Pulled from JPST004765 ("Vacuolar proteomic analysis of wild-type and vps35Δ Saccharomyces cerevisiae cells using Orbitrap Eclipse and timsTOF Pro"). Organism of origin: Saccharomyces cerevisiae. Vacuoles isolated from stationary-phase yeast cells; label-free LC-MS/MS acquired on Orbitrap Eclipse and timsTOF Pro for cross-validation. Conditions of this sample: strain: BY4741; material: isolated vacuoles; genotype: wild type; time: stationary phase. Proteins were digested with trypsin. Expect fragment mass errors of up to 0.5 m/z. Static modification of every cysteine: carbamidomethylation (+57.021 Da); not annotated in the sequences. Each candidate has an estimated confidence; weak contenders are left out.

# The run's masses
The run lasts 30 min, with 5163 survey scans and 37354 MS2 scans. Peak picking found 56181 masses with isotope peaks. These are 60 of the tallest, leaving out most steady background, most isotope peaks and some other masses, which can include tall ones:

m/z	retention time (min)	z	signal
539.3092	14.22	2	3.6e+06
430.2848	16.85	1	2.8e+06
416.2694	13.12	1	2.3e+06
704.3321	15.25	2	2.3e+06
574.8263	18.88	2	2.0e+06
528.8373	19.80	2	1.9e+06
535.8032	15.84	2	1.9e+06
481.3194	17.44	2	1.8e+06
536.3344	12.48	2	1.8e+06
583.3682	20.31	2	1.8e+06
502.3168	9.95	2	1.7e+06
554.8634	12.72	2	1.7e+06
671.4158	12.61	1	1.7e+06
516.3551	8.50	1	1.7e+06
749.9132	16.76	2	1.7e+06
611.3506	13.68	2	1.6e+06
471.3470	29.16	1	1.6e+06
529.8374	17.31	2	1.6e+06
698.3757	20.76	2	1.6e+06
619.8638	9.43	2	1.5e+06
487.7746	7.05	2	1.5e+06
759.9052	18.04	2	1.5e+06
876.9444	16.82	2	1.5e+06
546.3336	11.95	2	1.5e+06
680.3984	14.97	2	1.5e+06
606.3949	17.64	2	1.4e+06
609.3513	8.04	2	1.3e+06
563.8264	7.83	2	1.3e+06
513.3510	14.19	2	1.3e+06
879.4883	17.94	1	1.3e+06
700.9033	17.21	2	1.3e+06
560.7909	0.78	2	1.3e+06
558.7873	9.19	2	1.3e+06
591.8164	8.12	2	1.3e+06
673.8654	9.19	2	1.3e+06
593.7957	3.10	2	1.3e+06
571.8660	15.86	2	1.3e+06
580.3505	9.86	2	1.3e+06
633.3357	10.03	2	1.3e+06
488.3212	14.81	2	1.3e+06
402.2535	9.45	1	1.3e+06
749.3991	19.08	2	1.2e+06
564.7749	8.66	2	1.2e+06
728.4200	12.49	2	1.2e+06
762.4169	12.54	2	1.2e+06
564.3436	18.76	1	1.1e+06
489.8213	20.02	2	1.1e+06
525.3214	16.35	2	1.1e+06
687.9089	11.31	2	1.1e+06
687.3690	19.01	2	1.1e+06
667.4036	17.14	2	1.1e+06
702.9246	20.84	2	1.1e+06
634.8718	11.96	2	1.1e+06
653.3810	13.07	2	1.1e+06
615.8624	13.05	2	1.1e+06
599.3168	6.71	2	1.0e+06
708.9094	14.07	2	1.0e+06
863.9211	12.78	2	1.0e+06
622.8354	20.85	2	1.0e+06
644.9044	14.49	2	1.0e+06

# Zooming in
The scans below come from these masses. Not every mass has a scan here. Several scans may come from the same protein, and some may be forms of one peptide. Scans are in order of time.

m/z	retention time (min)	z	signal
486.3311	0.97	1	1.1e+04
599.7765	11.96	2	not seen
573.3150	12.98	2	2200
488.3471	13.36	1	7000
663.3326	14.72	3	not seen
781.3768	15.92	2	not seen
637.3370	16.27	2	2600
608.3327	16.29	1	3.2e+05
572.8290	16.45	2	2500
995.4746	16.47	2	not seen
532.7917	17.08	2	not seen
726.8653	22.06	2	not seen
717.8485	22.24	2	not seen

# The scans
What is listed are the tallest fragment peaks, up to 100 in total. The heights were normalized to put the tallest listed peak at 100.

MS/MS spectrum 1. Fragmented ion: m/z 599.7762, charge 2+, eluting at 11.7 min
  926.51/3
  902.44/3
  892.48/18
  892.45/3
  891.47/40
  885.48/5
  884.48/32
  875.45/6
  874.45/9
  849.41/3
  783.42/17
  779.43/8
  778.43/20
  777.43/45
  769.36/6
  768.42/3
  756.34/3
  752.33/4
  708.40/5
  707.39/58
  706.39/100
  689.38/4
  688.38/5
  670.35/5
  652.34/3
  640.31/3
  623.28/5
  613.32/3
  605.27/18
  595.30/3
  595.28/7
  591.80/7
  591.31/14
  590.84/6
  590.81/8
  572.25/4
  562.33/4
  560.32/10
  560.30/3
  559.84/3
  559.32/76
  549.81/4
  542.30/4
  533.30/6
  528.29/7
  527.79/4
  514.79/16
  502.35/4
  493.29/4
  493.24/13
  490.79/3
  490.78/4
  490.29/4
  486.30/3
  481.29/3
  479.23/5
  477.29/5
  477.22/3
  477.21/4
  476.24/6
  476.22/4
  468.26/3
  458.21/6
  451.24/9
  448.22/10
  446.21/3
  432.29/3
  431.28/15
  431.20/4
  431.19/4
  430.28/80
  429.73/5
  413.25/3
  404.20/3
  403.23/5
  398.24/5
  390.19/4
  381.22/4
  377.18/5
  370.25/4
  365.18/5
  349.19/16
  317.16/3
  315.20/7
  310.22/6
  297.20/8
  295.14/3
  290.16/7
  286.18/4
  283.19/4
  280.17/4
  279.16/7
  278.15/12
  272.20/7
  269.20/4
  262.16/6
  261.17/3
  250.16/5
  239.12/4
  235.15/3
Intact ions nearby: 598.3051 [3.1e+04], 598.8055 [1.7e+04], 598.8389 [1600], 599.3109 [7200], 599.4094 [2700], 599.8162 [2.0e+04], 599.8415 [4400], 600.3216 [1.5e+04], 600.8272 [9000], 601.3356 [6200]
Peak assignments:
262.16 → y(2)+
430.28 → y(4)+
559.32 → y(5)+
706.39 → y(6)+
777.43 → y(7)+
891.47 → y(8)+
493.24 → b(5)+
640.31 → b(6)+
769.36 → b(7)+
315.20 → y(3)-H2O+
413.25 → y(4)-NH3+
542.30 → y(5)-NH3+
688.38 → y(6)-H2O+
874.45 → y(8)-NH3+
290.16 → b(3)-H2O+
476.24 → b(5)-NH3+
623.28 → b(6)-NH3+
752.33 → b(7)-NH3+
849.41 → b(8)-NH3+
431.19 → y(4)+ M+1
707.39 → y(6)+ M+1
778.43 → y(7)+ M+1
875.45 → y(8)-NH3+ M+1
892.45 → y(8)+ M+1
Peptide candidates:
* GSYNAFEPASR (confidence 0.99)

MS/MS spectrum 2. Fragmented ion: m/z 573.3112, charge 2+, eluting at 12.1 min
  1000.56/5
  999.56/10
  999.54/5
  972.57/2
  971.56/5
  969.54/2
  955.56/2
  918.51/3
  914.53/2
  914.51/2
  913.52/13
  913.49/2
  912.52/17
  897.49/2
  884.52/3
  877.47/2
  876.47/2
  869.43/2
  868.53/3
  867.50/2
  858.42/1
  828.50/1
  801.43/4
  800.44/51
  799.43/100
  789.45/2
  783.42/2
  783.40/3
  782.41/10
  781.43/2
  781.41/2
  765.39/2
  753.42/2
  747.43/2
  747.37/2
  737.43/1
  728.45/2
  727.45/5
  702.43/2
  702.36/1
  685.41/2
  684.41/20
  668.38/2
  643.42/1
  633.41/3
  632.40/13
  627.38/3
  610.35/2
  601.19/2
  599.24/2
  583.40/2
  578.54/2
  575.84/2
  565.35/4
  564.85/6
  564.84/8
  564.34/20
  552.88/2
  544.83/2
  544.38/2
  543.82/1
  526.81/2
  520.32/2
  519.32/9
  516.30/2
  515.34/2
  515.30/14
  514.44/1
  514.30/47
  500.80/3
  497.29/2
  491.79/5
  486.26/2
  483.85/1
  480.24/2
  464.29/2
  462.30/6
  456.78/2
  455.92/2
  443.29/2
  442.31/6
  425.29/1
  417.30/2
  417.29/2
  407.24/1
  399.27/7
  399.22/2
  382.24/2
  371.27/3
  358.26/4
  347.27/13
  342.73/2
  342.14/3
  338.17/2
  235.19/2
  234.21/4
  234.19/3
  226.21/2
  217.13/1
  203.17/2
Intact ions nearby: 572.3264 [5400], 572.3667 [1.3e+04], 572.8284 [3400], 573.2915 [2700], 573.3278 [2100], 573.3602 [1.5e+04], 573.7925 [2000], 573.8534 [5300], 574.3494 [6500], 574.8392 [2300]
Peak assignments:
234.21 → y(2)+
347.27 → y(3)+
462.30 → y(4)+
519.32 → y(5)+
632.40 → y(6)+
876.47 → y(8)+
399.27 → b(3)+
514.30 → b(4)+
627.38 → b(5)+
684.41 → b(6)+
799.43 → b(7)+
912.52 → b(8)+
999.56 → b(9)+
382.24 → b(3)-NH3+
497.29 → b(4)-NH3+
781.43 → b(7)-H2O+
782.41 → b(7)-NH3+
371.27 → a(3)+
884.52 → a(8)+
564.34 → precursor-H2O++
520.32 → y(5)+ M+1
633.41 → y(6)+ M+1
685.41 → b(6)+ M+1
783.40 → b(7)-NH3+ M+1
800.44 → b(7)+ M+1
877.47 → y(8)+ M+1
913.49 → b(8)+ M+1
1000.56 → b(9)+ M+1
Peptide candidates:
* RIEDIGDLSK (confidence 0.99)

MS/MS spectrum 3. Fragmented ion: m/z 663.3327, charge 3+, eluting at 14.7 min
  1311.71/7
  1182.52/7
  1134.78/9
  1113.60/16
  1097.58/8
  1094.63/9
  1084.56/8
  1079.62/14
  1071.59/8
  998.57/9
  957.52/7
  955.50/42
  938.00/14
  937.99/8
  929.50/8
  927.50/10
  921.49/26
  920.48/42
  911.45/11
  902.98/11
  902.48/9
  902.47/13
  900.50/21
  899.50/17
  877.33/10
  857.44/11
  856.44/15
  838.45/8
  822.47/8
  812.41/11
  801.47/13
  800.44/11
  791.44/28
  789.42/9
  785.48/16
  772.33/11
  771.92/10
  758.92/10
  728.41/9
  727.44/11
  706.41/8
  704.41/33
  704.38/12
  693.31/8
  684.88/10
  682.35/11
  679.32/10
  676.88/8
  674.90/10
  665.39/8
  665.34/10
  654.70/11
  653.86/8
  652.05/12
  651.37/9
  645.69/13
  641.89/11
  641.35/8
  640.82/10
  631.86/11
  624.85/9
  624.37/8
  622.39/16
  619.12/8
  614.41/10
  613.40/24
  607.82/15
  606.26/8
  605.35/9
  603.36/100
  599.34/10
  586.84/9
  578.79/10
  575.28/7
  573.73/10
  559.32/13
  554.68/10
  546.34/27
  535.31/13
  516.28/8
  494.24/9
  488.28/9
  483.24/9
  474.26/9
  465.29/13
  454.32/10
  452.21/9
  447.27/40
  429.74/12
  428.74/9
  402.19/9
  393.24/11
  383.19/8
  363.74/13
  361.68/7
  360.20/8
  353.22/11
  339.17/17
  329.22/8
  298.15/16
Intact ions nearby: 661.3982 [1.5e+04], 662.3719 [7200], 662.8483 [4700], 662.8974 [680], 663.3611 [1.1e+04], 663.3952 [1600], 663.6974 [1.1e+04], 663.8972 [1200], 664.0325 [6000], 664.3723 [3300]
Peak assignments:
546.34 → y(5)+
603.36 → y(6)+
704.41 → y(7)+
791.44 → y(8)+
920.48 → y(9)+
938.00 → y(18)++
856.44 → b(8)+
428.74 → b(8)++
955.50 → b(9)+
599.34 → b(11)++
693.31 → b(13)++
838.45 → b(8)-H2O+
447.27 → y(4)+ or b(4)+
902.47 → y(17)++ or y(9)-H2O+
921.49 → y(9)+ M+1
Peptide candidates:
* IAFDTHGNVIESTGVGSQR (confidence 0.99)

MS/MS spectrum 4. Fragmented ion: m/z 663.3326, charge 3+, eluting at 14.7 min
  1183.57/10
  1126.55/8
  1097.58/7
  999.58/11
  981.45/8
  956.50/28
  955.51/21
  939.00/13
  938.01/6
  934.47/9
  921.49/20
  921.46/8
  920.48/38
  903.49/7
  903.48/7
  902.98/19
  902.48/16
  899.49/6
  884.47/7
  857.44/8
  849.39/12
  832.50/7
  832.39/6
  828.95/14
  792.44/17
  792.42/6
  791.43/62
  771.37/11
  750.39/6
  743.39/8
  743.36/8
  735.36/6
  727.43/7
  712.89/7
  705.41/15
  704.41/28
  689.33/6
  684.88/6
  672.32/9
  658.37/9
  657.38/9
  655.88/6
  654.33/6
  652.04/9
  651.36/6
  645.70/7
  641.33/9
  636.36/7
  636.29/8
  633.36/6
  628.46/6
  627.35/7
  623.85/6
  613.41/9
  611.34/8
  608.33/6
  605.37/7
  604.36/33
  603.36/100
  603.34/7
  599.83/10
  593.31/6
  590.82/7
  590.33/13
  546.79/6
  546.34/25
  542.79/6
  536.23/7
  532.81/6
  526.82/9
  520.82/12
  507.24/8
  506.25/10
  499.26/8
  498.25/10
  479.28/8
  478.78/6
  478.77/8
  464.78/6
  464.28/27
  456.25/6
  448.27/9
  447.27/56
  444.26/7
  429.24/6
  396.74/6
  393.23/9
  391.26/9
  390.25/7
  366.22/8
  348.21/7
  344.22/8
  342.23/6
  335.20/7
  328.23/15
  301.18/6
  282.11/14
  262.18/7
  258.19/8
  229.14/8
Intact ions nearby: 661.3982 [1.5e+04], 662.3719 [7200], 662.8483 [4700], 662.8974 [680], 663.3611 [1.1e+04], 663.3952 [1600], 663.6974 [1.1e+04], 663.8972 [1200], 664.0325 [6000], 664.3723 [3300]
The same precursor as scan 3 and at about the same time. Shared peaks include that scan's b(9)+, y(5)+, y(6)+, y(7)+, y(8)+, y(9)+ and y(18)++.
Peak assignments:
390.25 → y(3)+
546.34 → y(5)+
603.36 → y(6)+
704.41 → y(7)+
791.43 → y(8)+
920.48 → y(9)+
623.85 → y(12)++
828.95 → y(16)++
938.01 → y(18)++
955.51 → b(9)+
590.33 → b(11)-H2O++
447.27 → y(4)+ or b(4)+
771.37 → y(15)++ or b(15)++
902.48 → y(17)++ or y(9)-H2O+
604.36 → y(6)+ M+1
705.41 → y(7)+ M+1
792.42 → y(8)+ M+1
921.46 → y(9)+ M+1
Peptide candidates:
* IAFDTHGNVIESTGVGSQR (confidence 0.99)

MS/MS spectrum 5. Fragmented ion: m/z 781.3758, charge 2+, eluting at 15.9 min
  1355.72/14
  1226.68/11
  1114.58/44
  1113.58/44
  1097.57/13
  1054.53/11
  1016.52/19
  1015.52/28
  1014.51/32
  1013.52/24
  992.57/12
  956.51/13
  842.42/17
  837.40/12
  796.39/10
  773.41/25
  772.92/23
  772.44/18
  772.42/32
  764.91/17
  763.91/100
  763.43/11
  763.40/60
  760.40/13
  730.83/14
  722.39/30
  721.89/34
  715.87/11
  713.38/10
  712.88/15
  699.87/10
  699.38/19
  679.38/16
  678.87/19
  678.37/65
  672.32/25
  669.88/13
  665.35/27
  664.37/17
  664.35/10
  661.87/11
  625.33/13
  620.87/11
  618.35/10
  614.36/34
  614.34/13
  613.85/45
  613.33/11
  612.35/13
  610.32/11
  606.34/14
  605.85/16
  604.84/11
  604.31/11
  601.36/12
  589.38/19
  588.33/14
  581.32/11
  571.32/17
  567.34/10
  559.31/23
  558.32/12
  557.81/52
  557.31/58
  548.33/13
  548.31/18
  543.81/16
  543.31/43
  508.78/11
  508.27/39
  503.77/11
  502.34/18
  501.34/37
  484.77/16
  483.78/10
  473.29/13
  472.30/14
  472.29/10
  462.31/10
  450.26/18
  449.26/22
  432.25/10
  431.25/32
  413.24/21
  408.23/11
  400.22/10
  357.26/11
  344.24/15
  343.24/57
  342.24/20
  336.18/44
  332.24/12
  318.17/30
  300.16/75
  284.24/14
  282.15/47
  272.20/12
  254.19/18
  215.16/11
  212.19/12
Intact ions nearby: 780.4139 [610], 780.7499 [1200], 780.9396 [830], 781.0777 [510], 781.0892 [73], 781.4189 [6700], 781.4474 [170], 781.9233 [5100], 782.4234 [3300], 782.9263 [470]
Peak assignments:
336.18 → y(3)+
449.26 → y(4)+
548.31 → y(5)+
272.20 → b(3)+
343.24 → b(4)+
1014.51 → b(10)+
1113.58 → b(11)+
557.31 → b(11)++
1226.68 → b(12)+
613.85 → b(12)++
1355.72 → b(13)+
721.89 → b(14)++
1054.53 → y(10)-H2O+
254.19 → b(3)-H2O+
472.30 → b(5)-H2O+
462.31 → a(5)+
772.42 → precursor-H2O++
Peptide candidates:
* GTIAFDTHGNVIEST (confidence 0.99)

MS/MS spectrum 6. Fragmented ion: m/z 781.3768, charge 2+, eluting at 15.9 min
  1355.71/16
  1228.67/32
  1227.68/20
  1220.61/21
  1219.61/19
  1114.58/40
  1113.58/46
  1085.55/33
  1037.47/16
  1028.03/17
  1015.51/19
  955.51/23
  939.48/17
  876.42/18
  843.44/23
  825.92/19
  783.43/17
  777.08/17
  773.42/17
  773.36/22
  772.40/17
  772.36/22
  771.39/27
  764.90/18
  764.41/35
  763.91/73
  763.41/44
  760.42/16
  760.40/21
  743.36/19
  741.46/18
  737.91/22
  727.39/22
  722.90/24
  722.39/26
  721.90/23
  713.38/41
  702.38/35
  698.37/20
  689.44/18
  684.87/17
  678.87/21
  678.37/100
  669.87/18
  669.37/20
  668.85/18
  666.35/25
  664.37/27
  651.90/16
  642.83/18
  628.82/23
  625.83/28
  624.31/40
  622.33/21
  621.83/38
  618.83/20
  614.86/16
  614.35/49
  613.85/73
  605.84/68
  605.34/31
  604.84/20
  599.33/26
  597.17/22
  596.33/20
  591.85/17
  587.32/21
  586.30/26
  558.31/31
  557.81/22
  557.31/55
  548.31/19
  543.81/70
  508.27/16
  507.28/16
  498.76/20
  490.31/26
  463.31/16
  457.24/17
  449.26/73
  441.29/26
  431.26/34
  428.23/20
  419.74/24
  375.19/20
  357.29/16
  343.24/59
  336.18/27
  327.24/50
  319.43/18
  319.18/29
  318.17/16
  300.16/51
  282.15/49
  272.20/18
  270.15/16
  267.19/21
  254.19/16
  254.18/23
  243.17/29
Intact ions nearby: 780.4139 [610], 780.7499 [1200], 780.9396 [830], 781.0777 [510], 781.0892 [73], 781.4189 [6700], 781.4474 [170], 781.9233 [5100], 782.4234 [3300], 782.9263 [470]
The same precursor as scan 5 and at about the same time. The peaks in common include scan 5's b(4)+, b(11)+, b(11)++, b(12)++, b(13)+, y(3)+, y(4)+ and y(5)+.
Peak assignments:
336.18 → y(3)+
449.26 → y(4)+
548.31 → y(5)+
1219.61 → y(11)+
702.38 → y(13)++
272.20 → b(3)+
343.24 → b(4)+
490.31 → b(5)+
605.34 → b(6)+
843.44 → b(8)+
1113.58 → b(11)+
557.31 → b(11)++
613.85 → b(12)++
1355.71 → b(13)+
318.17 → y(3)-H2O+
254.18 → b(3)-H2O+
1114.58 → b(11)+ M+1
Peptide candidates:
* GTIAFDTHGNVIEST (confidence 0.99)

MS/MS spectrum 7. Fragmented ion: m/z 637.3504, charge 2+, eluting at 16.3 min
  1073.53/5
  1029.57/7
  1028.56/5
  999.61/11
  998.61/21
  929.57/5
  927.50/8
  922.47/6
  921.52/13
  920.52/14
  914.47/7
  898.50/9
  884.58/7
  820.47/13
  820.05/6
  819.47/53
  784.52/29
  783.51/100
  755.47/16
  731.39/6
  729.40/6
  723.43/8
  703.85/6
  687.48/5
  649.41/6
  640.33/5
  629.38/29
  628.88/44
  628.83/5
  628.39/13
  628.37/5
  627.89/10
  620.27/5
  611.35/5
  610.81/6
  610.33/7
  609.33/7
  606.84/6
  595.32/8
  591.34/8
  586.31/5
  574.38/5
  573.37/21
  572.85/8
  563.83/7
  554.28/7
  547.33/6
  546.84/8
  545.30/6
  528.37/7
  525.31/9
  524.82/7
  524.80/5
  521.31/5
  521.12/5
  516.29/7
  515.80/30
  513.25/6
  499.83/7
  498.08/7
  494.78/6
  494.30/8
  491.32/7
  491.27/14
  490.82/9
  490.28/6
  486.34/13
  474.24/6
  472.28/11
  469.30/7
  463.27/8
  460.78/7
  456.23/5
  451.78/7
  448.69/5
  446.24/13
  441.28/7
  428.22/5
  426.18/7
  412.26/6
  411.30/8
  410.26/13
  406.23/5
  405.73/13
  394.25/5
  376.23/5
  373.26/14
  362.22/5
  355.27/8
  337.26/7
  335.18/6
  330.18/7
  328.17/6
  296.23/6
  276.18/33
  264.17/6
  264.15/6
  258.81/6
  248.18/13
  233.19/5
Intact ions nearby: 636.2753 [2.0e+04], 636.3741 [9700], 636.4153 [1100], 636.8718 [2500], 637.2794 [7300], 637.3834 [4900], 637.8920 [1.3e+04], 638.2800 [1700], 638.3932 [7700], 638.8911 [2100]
Peak assignments:
373.26 → y(3)+
486.34 → y(4)+
573.37 → y(5)+
783.51 → y(7)+
491.27 → b(4)+
355.27 → y(3)-H2O+
469.30 → y(4)-NH3+
490.82 → y(9)-H2O++
474.24 → b(4)-NH3+
248.18 → a(2)+
362.22 → a(3)+
463.27 → a(4)+
276.18 → y(2)+ or b(2)+
998.61 → y(9)+ or b(9)+
628.39 → precursor-H2O++
574.38 → y(5)+ M+1
784.52 → y(7)+ M+1
Peptide candidates:
* FQNTPLSLPTR (confidence 0.99)

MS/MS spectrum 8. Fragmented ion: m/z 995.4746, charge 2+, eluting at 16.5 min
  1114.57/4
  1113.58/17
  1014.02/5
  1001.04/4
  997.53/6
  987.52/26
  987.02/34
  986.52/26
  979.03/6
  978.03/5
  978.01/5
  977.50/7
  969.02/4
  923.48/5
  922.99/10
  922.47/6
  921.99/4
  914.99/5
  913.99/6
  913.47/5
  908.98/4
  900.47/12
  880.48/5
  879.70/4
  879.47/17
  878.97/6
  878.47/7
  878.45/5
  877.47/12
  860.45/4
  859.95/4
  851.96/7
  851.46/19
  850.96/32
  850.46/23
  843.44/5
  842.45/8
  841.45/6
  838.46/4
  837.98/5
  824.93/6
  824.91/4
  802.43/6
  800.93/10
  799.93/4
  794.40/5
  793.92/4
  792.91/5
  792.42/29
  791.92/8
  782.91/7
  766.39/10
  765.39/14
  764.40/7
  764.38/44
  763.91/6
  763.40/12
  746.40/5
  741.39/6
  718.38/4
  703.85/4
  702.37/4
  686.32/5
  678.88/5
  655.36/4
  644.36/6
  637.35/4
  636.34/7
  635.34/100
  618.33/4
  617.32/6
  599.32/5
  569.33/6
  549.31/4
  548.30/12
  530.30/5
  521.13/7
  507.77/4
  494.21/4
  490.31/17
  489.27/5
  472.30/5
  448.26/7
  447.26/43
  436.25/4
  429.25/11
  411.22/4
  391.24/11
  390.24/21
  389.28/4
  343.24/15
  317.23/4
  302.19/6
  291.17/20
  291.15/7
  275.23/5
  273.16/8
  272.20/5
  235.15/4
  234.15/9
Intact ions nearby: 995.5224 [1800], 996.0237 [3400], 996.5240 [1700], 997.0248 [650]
Relative to scan 6, the neutral mass is about 428.20 Da heavier. Shared peaks include scan 6's b(3)+, b(4)+, b(5)+, b(8)+ and b(11)+. Moved by the same mass: that scan's y(3)+ to 764.38 (y(8)+ here), y(4)+ to 877.47 (y(9)+ here).
Peak assignments:
234.15 → y(2)+
291.17 → y(3)+
390.24 → y(4)+
447.26 → y(5)+
548.30 → y(6)+
635.34 → y(7)+
764.38 → y(8)+
877.47 → y(9)+
272.20 → b(3)+
343.24 → b(4)+
490.31 → b(5)+
843.44 → b(8)+
900.47 → b(9)+
1113.58 → b(11)+
800.93 → b(16)++
850.46 → b(17)++
273.16 → y(3)-H2O+
429.25 → y(5)-H2O+
530.30 → y(6)-H2O+
617.32 → y(7)-H2O+
746.40 → y(8)-H2O+
472.30 → b(5)-H2O+
997.53 → b(10)-NH3+
448.26 → y(5)+ M+1
549.31 → y(6)+ M+1
636.34 → y(7)+ M+1
878.45 → y(9)+ M+1
1114.57 → b(11)+ M+1
Peptide candidates:
* GTIAFDTHGNVIESTGVGSQ (confidence 0.99)

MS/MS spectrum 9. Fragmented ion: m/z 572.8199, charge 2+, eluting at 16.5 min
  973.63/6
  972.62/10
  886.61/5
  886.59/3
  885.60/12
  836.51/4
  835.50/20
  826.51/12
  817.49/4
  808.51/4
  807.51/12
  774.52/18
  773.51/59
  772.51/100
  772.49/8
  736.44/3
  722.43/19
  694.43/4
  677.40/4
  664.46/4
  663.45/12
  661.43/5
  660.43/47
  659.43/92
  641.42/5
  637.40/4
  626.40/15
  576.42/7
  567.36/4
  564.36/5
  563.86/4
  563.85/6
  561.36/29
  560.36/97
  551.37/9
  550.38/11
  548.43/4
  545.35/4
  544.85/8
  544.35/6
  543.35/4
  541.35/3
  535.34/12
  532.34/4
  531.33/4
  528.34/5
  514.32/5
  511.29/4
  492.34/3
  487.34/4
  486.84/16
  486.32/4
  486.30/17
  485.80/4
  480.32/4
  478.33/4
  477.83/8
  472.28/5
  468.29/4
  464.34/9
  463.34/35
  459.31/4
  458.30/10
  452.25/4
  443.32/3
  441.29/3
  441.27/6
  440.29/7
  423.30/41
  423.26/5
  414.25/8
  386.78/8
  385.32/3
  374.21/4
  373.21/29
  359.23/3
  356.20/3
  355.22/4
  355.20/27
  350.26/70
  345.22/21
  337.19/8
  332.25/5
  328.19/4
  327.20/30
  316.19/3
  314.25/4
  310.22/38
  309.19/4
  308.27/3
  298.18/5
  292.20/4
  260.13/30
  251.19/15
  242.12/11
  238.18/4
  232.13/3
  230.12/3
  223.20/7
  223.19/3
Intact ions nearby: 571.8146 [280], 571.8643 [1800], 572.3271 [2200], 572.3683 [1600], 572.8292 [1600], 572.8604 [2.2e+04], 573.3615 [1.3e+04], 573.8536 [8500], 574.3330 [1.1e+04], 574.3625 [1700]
Peak assignments:
310.22 → y(2)+
423.30 → y(3)+
560.36 → y(4)+
659.43 → y(5)+
772.51 → y(6)+
386.78 → y(6)++
885.60 → y(7)+
972.62 → y(8)+
486.84 → y(8)++
260.13 → b(3)+
373.21 → b(4)+
486.30 → b(5)+
722.43 → b(7)+
835.50 → b(8)+
292.20 → y(2)-H2O+
543.35 → y(4)-NH3+
477.83 → y(8)-H2O++
535.34 → y(9)-H2O++
242.12 → b(3)-H2O+
355.20 → b(4)-H2O+
468.29 → b(5)-H2O+
567.36 → b(6)-H2O+
817.49 → b(8)-H2O+
232.13 → a(3)+
345.22 → a(4)+
458.30 → a(5)+
807.51 → a(8)+
374.21 → b(4)+ M+1
561.36 → y(4)+ M+1
660.43 → y(5)+ M+1
773.51 → y(6)+ M+1
836.51 → b(8)+ M+1
886.59 → y(7)+ M+1
973.63 → y(8)+ M+1
Peptide candidates:
* GDSLLVHLYK (confidence 0.99)

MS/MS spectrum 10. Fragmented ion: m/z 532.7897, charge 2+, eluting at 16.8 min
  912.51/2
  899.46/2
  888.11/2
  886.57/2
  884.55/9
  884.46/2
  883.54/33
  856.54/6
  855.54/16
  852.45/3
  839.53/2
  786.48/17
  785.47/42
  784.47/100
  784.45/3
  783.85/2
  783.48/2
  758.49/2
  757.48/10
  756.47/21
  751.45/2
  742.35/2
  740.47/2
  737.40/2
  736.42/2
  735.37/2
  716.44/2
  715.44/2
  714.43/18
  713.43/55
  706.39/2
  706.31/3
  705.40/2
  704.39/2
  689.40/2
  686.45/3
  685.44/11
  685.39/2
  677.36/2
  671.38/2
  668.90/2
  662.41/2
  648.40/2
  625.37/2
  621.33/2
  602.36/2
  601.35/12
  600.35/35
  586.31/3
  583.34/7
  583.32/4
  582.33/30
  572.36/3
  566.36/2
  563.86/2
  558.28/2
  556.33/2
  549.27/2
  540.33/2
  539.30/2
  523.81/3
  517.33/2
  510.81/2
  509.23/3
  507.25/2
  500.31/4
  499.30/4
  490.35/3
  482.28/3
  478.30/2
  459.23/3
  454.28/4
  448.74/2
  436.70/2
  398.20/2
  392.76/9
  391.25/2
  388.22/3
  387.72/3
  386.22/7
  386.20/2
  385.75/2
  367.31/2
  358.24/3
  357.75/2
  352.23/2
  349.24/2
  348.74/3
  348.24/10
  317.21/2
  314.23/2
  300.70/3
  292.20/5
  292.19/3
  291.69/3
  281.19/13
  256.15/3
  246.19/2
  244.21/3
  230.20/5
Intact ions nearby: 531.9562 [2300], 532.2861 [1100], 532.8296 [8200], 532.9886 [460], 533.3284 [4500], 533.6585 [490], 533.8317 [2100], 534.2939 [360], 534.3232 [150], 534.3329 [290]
Peak assignments:
281.19 → y(2)+
386.22 → b(3)+
499.30 → b(4)+
600.35 → b(5)+
713.43 → b(6)+
784.47 → b(7)+
392.76 → b(7)++
883.54 → b(8)+
482.28 → b(4)-NH3+
582.33 → b(5)-H2O+
348.24 → b(6)-H2O++
358.24 → a(3)+
572.36 → a(5)+
685.44 → a(6)+
756.47 → a(7)+
855.54 → a(8)+
601.35 → b(5)+ M+1
714.43 → b(6)+ M+1
785.47 → b(7)+ M+1
884.46 → b(8)+ M+1
Peptide candidates:
* RNDITLAVY (confidence 0.98)

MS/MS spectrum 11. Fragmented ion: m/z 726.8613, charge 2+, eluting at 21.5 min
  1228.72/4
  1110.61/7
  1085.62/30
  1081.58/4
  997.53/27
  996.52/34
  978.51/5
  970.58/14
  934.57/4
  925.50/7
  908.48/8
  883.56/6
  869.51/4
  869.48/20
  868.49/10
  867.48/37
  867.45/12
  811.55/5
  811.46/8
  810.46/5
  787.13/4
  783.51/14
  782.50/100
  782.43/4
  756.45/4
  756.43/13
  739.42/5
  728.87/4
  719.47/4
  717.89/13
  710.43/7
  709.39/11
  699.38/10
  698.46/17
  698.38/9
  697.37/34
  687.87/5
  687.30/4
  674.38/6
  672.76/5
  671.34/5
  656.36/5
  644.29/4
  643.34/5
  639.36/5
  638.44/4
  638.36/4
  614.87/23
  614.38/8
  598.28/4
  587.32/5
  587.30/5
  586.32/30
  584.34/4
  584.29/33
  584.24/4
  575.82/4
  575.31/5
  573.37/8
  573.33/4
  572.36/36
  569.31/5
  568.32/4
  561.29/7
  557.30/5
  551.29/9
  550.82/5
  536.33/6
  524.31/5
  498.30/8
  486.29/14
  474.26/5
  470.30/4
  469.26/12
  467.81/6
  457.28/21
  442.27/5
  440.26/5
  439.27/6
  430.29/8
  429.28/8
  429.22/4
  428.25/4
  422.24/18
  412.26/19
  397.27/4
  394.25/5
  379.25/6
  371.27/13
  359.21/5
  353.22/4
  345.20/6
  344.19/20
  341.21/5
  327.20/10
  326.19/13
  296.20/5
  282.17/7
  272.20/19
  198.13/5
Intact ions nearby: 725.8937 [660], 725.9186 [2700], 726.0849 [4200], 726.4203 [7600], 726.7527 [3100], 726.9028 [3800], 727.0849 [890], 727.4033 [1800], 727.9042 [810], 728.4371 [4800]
Peak assignments:
469.26 → y(3)+
584.29 → y(4)+
697.37 → y(5)+
810.46 → y(6)+
867.48 → y(7)+
996.52 → y(8)+
344.19 → b(4)+
457.28 → b(5)+
586.32 → b(6)+
643.34 → b(7)+
756.43 → b(8)+
869.48 → b(9)+
978.51 → y(8)-H2O+
198.13 → b(3)-H2O+
326.19 → b(4)-H2O+
439.27 → b(5)-H2O+
568.32 → b(6)-H2O+
569.31 → b(6)-NH3+
739.42 → b(8)-NH3+
429.28 → a(5)+
717.89 → precursor-H2O++
470.30 → y(3)+ M+1
587.30 → b(6)+ M+1
698.38 → y(5)+ M+1
868.49 → y(7)+ M+1
997.53 → y(8)+ M+1
Peptide candidates:
* GTGQIEGLLDYMR (confidence 0.99)

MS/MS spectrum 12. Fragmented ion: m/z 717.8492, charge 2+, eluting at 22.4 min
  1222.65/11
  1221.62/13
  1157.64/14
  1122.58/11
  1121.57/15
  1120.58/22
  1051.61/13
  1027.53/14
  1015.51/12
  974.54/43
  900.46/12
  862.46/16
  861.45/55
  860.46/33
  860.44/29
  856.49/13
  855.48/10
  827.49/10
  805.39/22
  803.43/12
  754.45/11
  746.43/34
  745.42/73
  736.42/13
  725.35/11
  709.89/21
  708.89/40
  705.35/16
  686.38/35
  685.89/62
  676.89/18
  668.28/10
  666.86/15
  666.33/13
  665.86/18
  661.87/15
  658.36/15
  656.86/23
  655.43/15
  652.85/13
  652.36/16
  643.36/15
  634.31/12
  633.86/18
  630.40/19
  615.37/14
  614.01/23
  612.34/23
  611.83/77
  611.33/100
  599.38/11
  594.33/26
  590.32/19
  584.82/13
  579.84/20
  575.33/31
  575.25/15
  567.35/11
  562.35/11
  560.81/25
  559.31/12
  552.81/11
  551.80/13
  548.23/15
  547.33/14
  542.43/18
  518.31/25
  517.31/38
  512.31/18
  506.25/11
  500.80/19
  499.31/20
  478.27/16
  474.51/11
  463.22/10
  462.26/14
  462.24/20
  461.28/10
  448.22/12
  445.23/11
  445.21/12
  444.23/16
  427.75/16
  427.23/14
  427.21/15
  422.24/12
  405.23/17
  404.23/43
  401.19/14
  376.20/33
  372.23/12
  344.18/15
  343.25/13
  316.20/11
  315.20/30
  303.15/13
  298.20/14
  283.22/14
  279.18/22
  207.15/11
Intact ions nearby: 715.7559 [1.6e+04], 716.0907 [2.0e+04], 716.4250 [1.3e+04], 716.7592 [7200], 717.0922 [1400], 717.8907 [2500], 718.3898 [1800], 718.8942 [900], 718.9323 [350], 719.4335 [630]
Peak assignments:
404.23 → y(3)+
517.31 → y(4)+
630.40 → y(5)+
745.42 → y(6)+
860.46 → y(7)+
1120.58 → y(9)+
560.81 → y(9)++
1221.62 → y(10)+
611.33 → y(10)++
315.20 → b(3)+
462.24 → b(4)+
575.33 → b(5)+
805.39 → b(7)+
499.31 → y(4)-H2O+
298.20 → b(3)-NH3+
444.23 → b(4)-H2O+
900.46 → b(8)-H2O+
547.33 → a(5)+
708.89 → precursor-H2O++
746.43 → y(6)+ M+1
1121.57 → y(9)+ M+1
1222.65 → y(10)+ M+1
Peptide candidates:
* NVTM[Oxidation]IDDLIHFT (confidence 0.99)

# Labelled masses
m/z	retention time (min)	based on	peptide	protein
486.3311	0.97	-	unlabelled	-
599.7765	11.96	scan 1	GSYNAFEPASR	COR1
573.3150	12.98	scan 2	RIEDIGDLSK	EGO2
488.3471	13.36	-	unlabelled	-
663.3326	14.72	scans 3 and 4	IAFDTHGNVIESTGVGSQR	EGO2
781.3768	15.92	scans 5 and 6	GTIAFDTHGNVIEST	EGO2
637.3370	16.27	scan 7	FQNTPLSLPTR	COR1
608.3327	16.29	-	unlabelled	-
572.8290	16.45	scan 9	GDSLLVHLYK	EGO2
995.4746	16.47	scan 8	GTIAFDTHGNVIESTGVGSQ	EGO2
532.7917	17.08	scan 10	RNDITLAVY	EGO2
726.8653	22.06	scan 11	GTGQIEGLLDYMR	COR1
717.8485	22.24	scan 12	NVTM[Oxidation]IDDLIHFT	COR1

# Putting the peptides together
- Scans 1, 7, 11 and 12: 4 peptides of Cytochrome b-c1 complex subunit 1, mitochondrial (COR1, P07256). These scans cover residues 169-179, 286-296, 336-347 and 435-447 of its 457 residues.
- Scans 2, 3, 4, 5, 6, 8, 9 and 10: 6 peptides of Protein EGO2 (EGO2, Q3E830). These scans cover residues 11-40 and 53-71 of its 75 residues.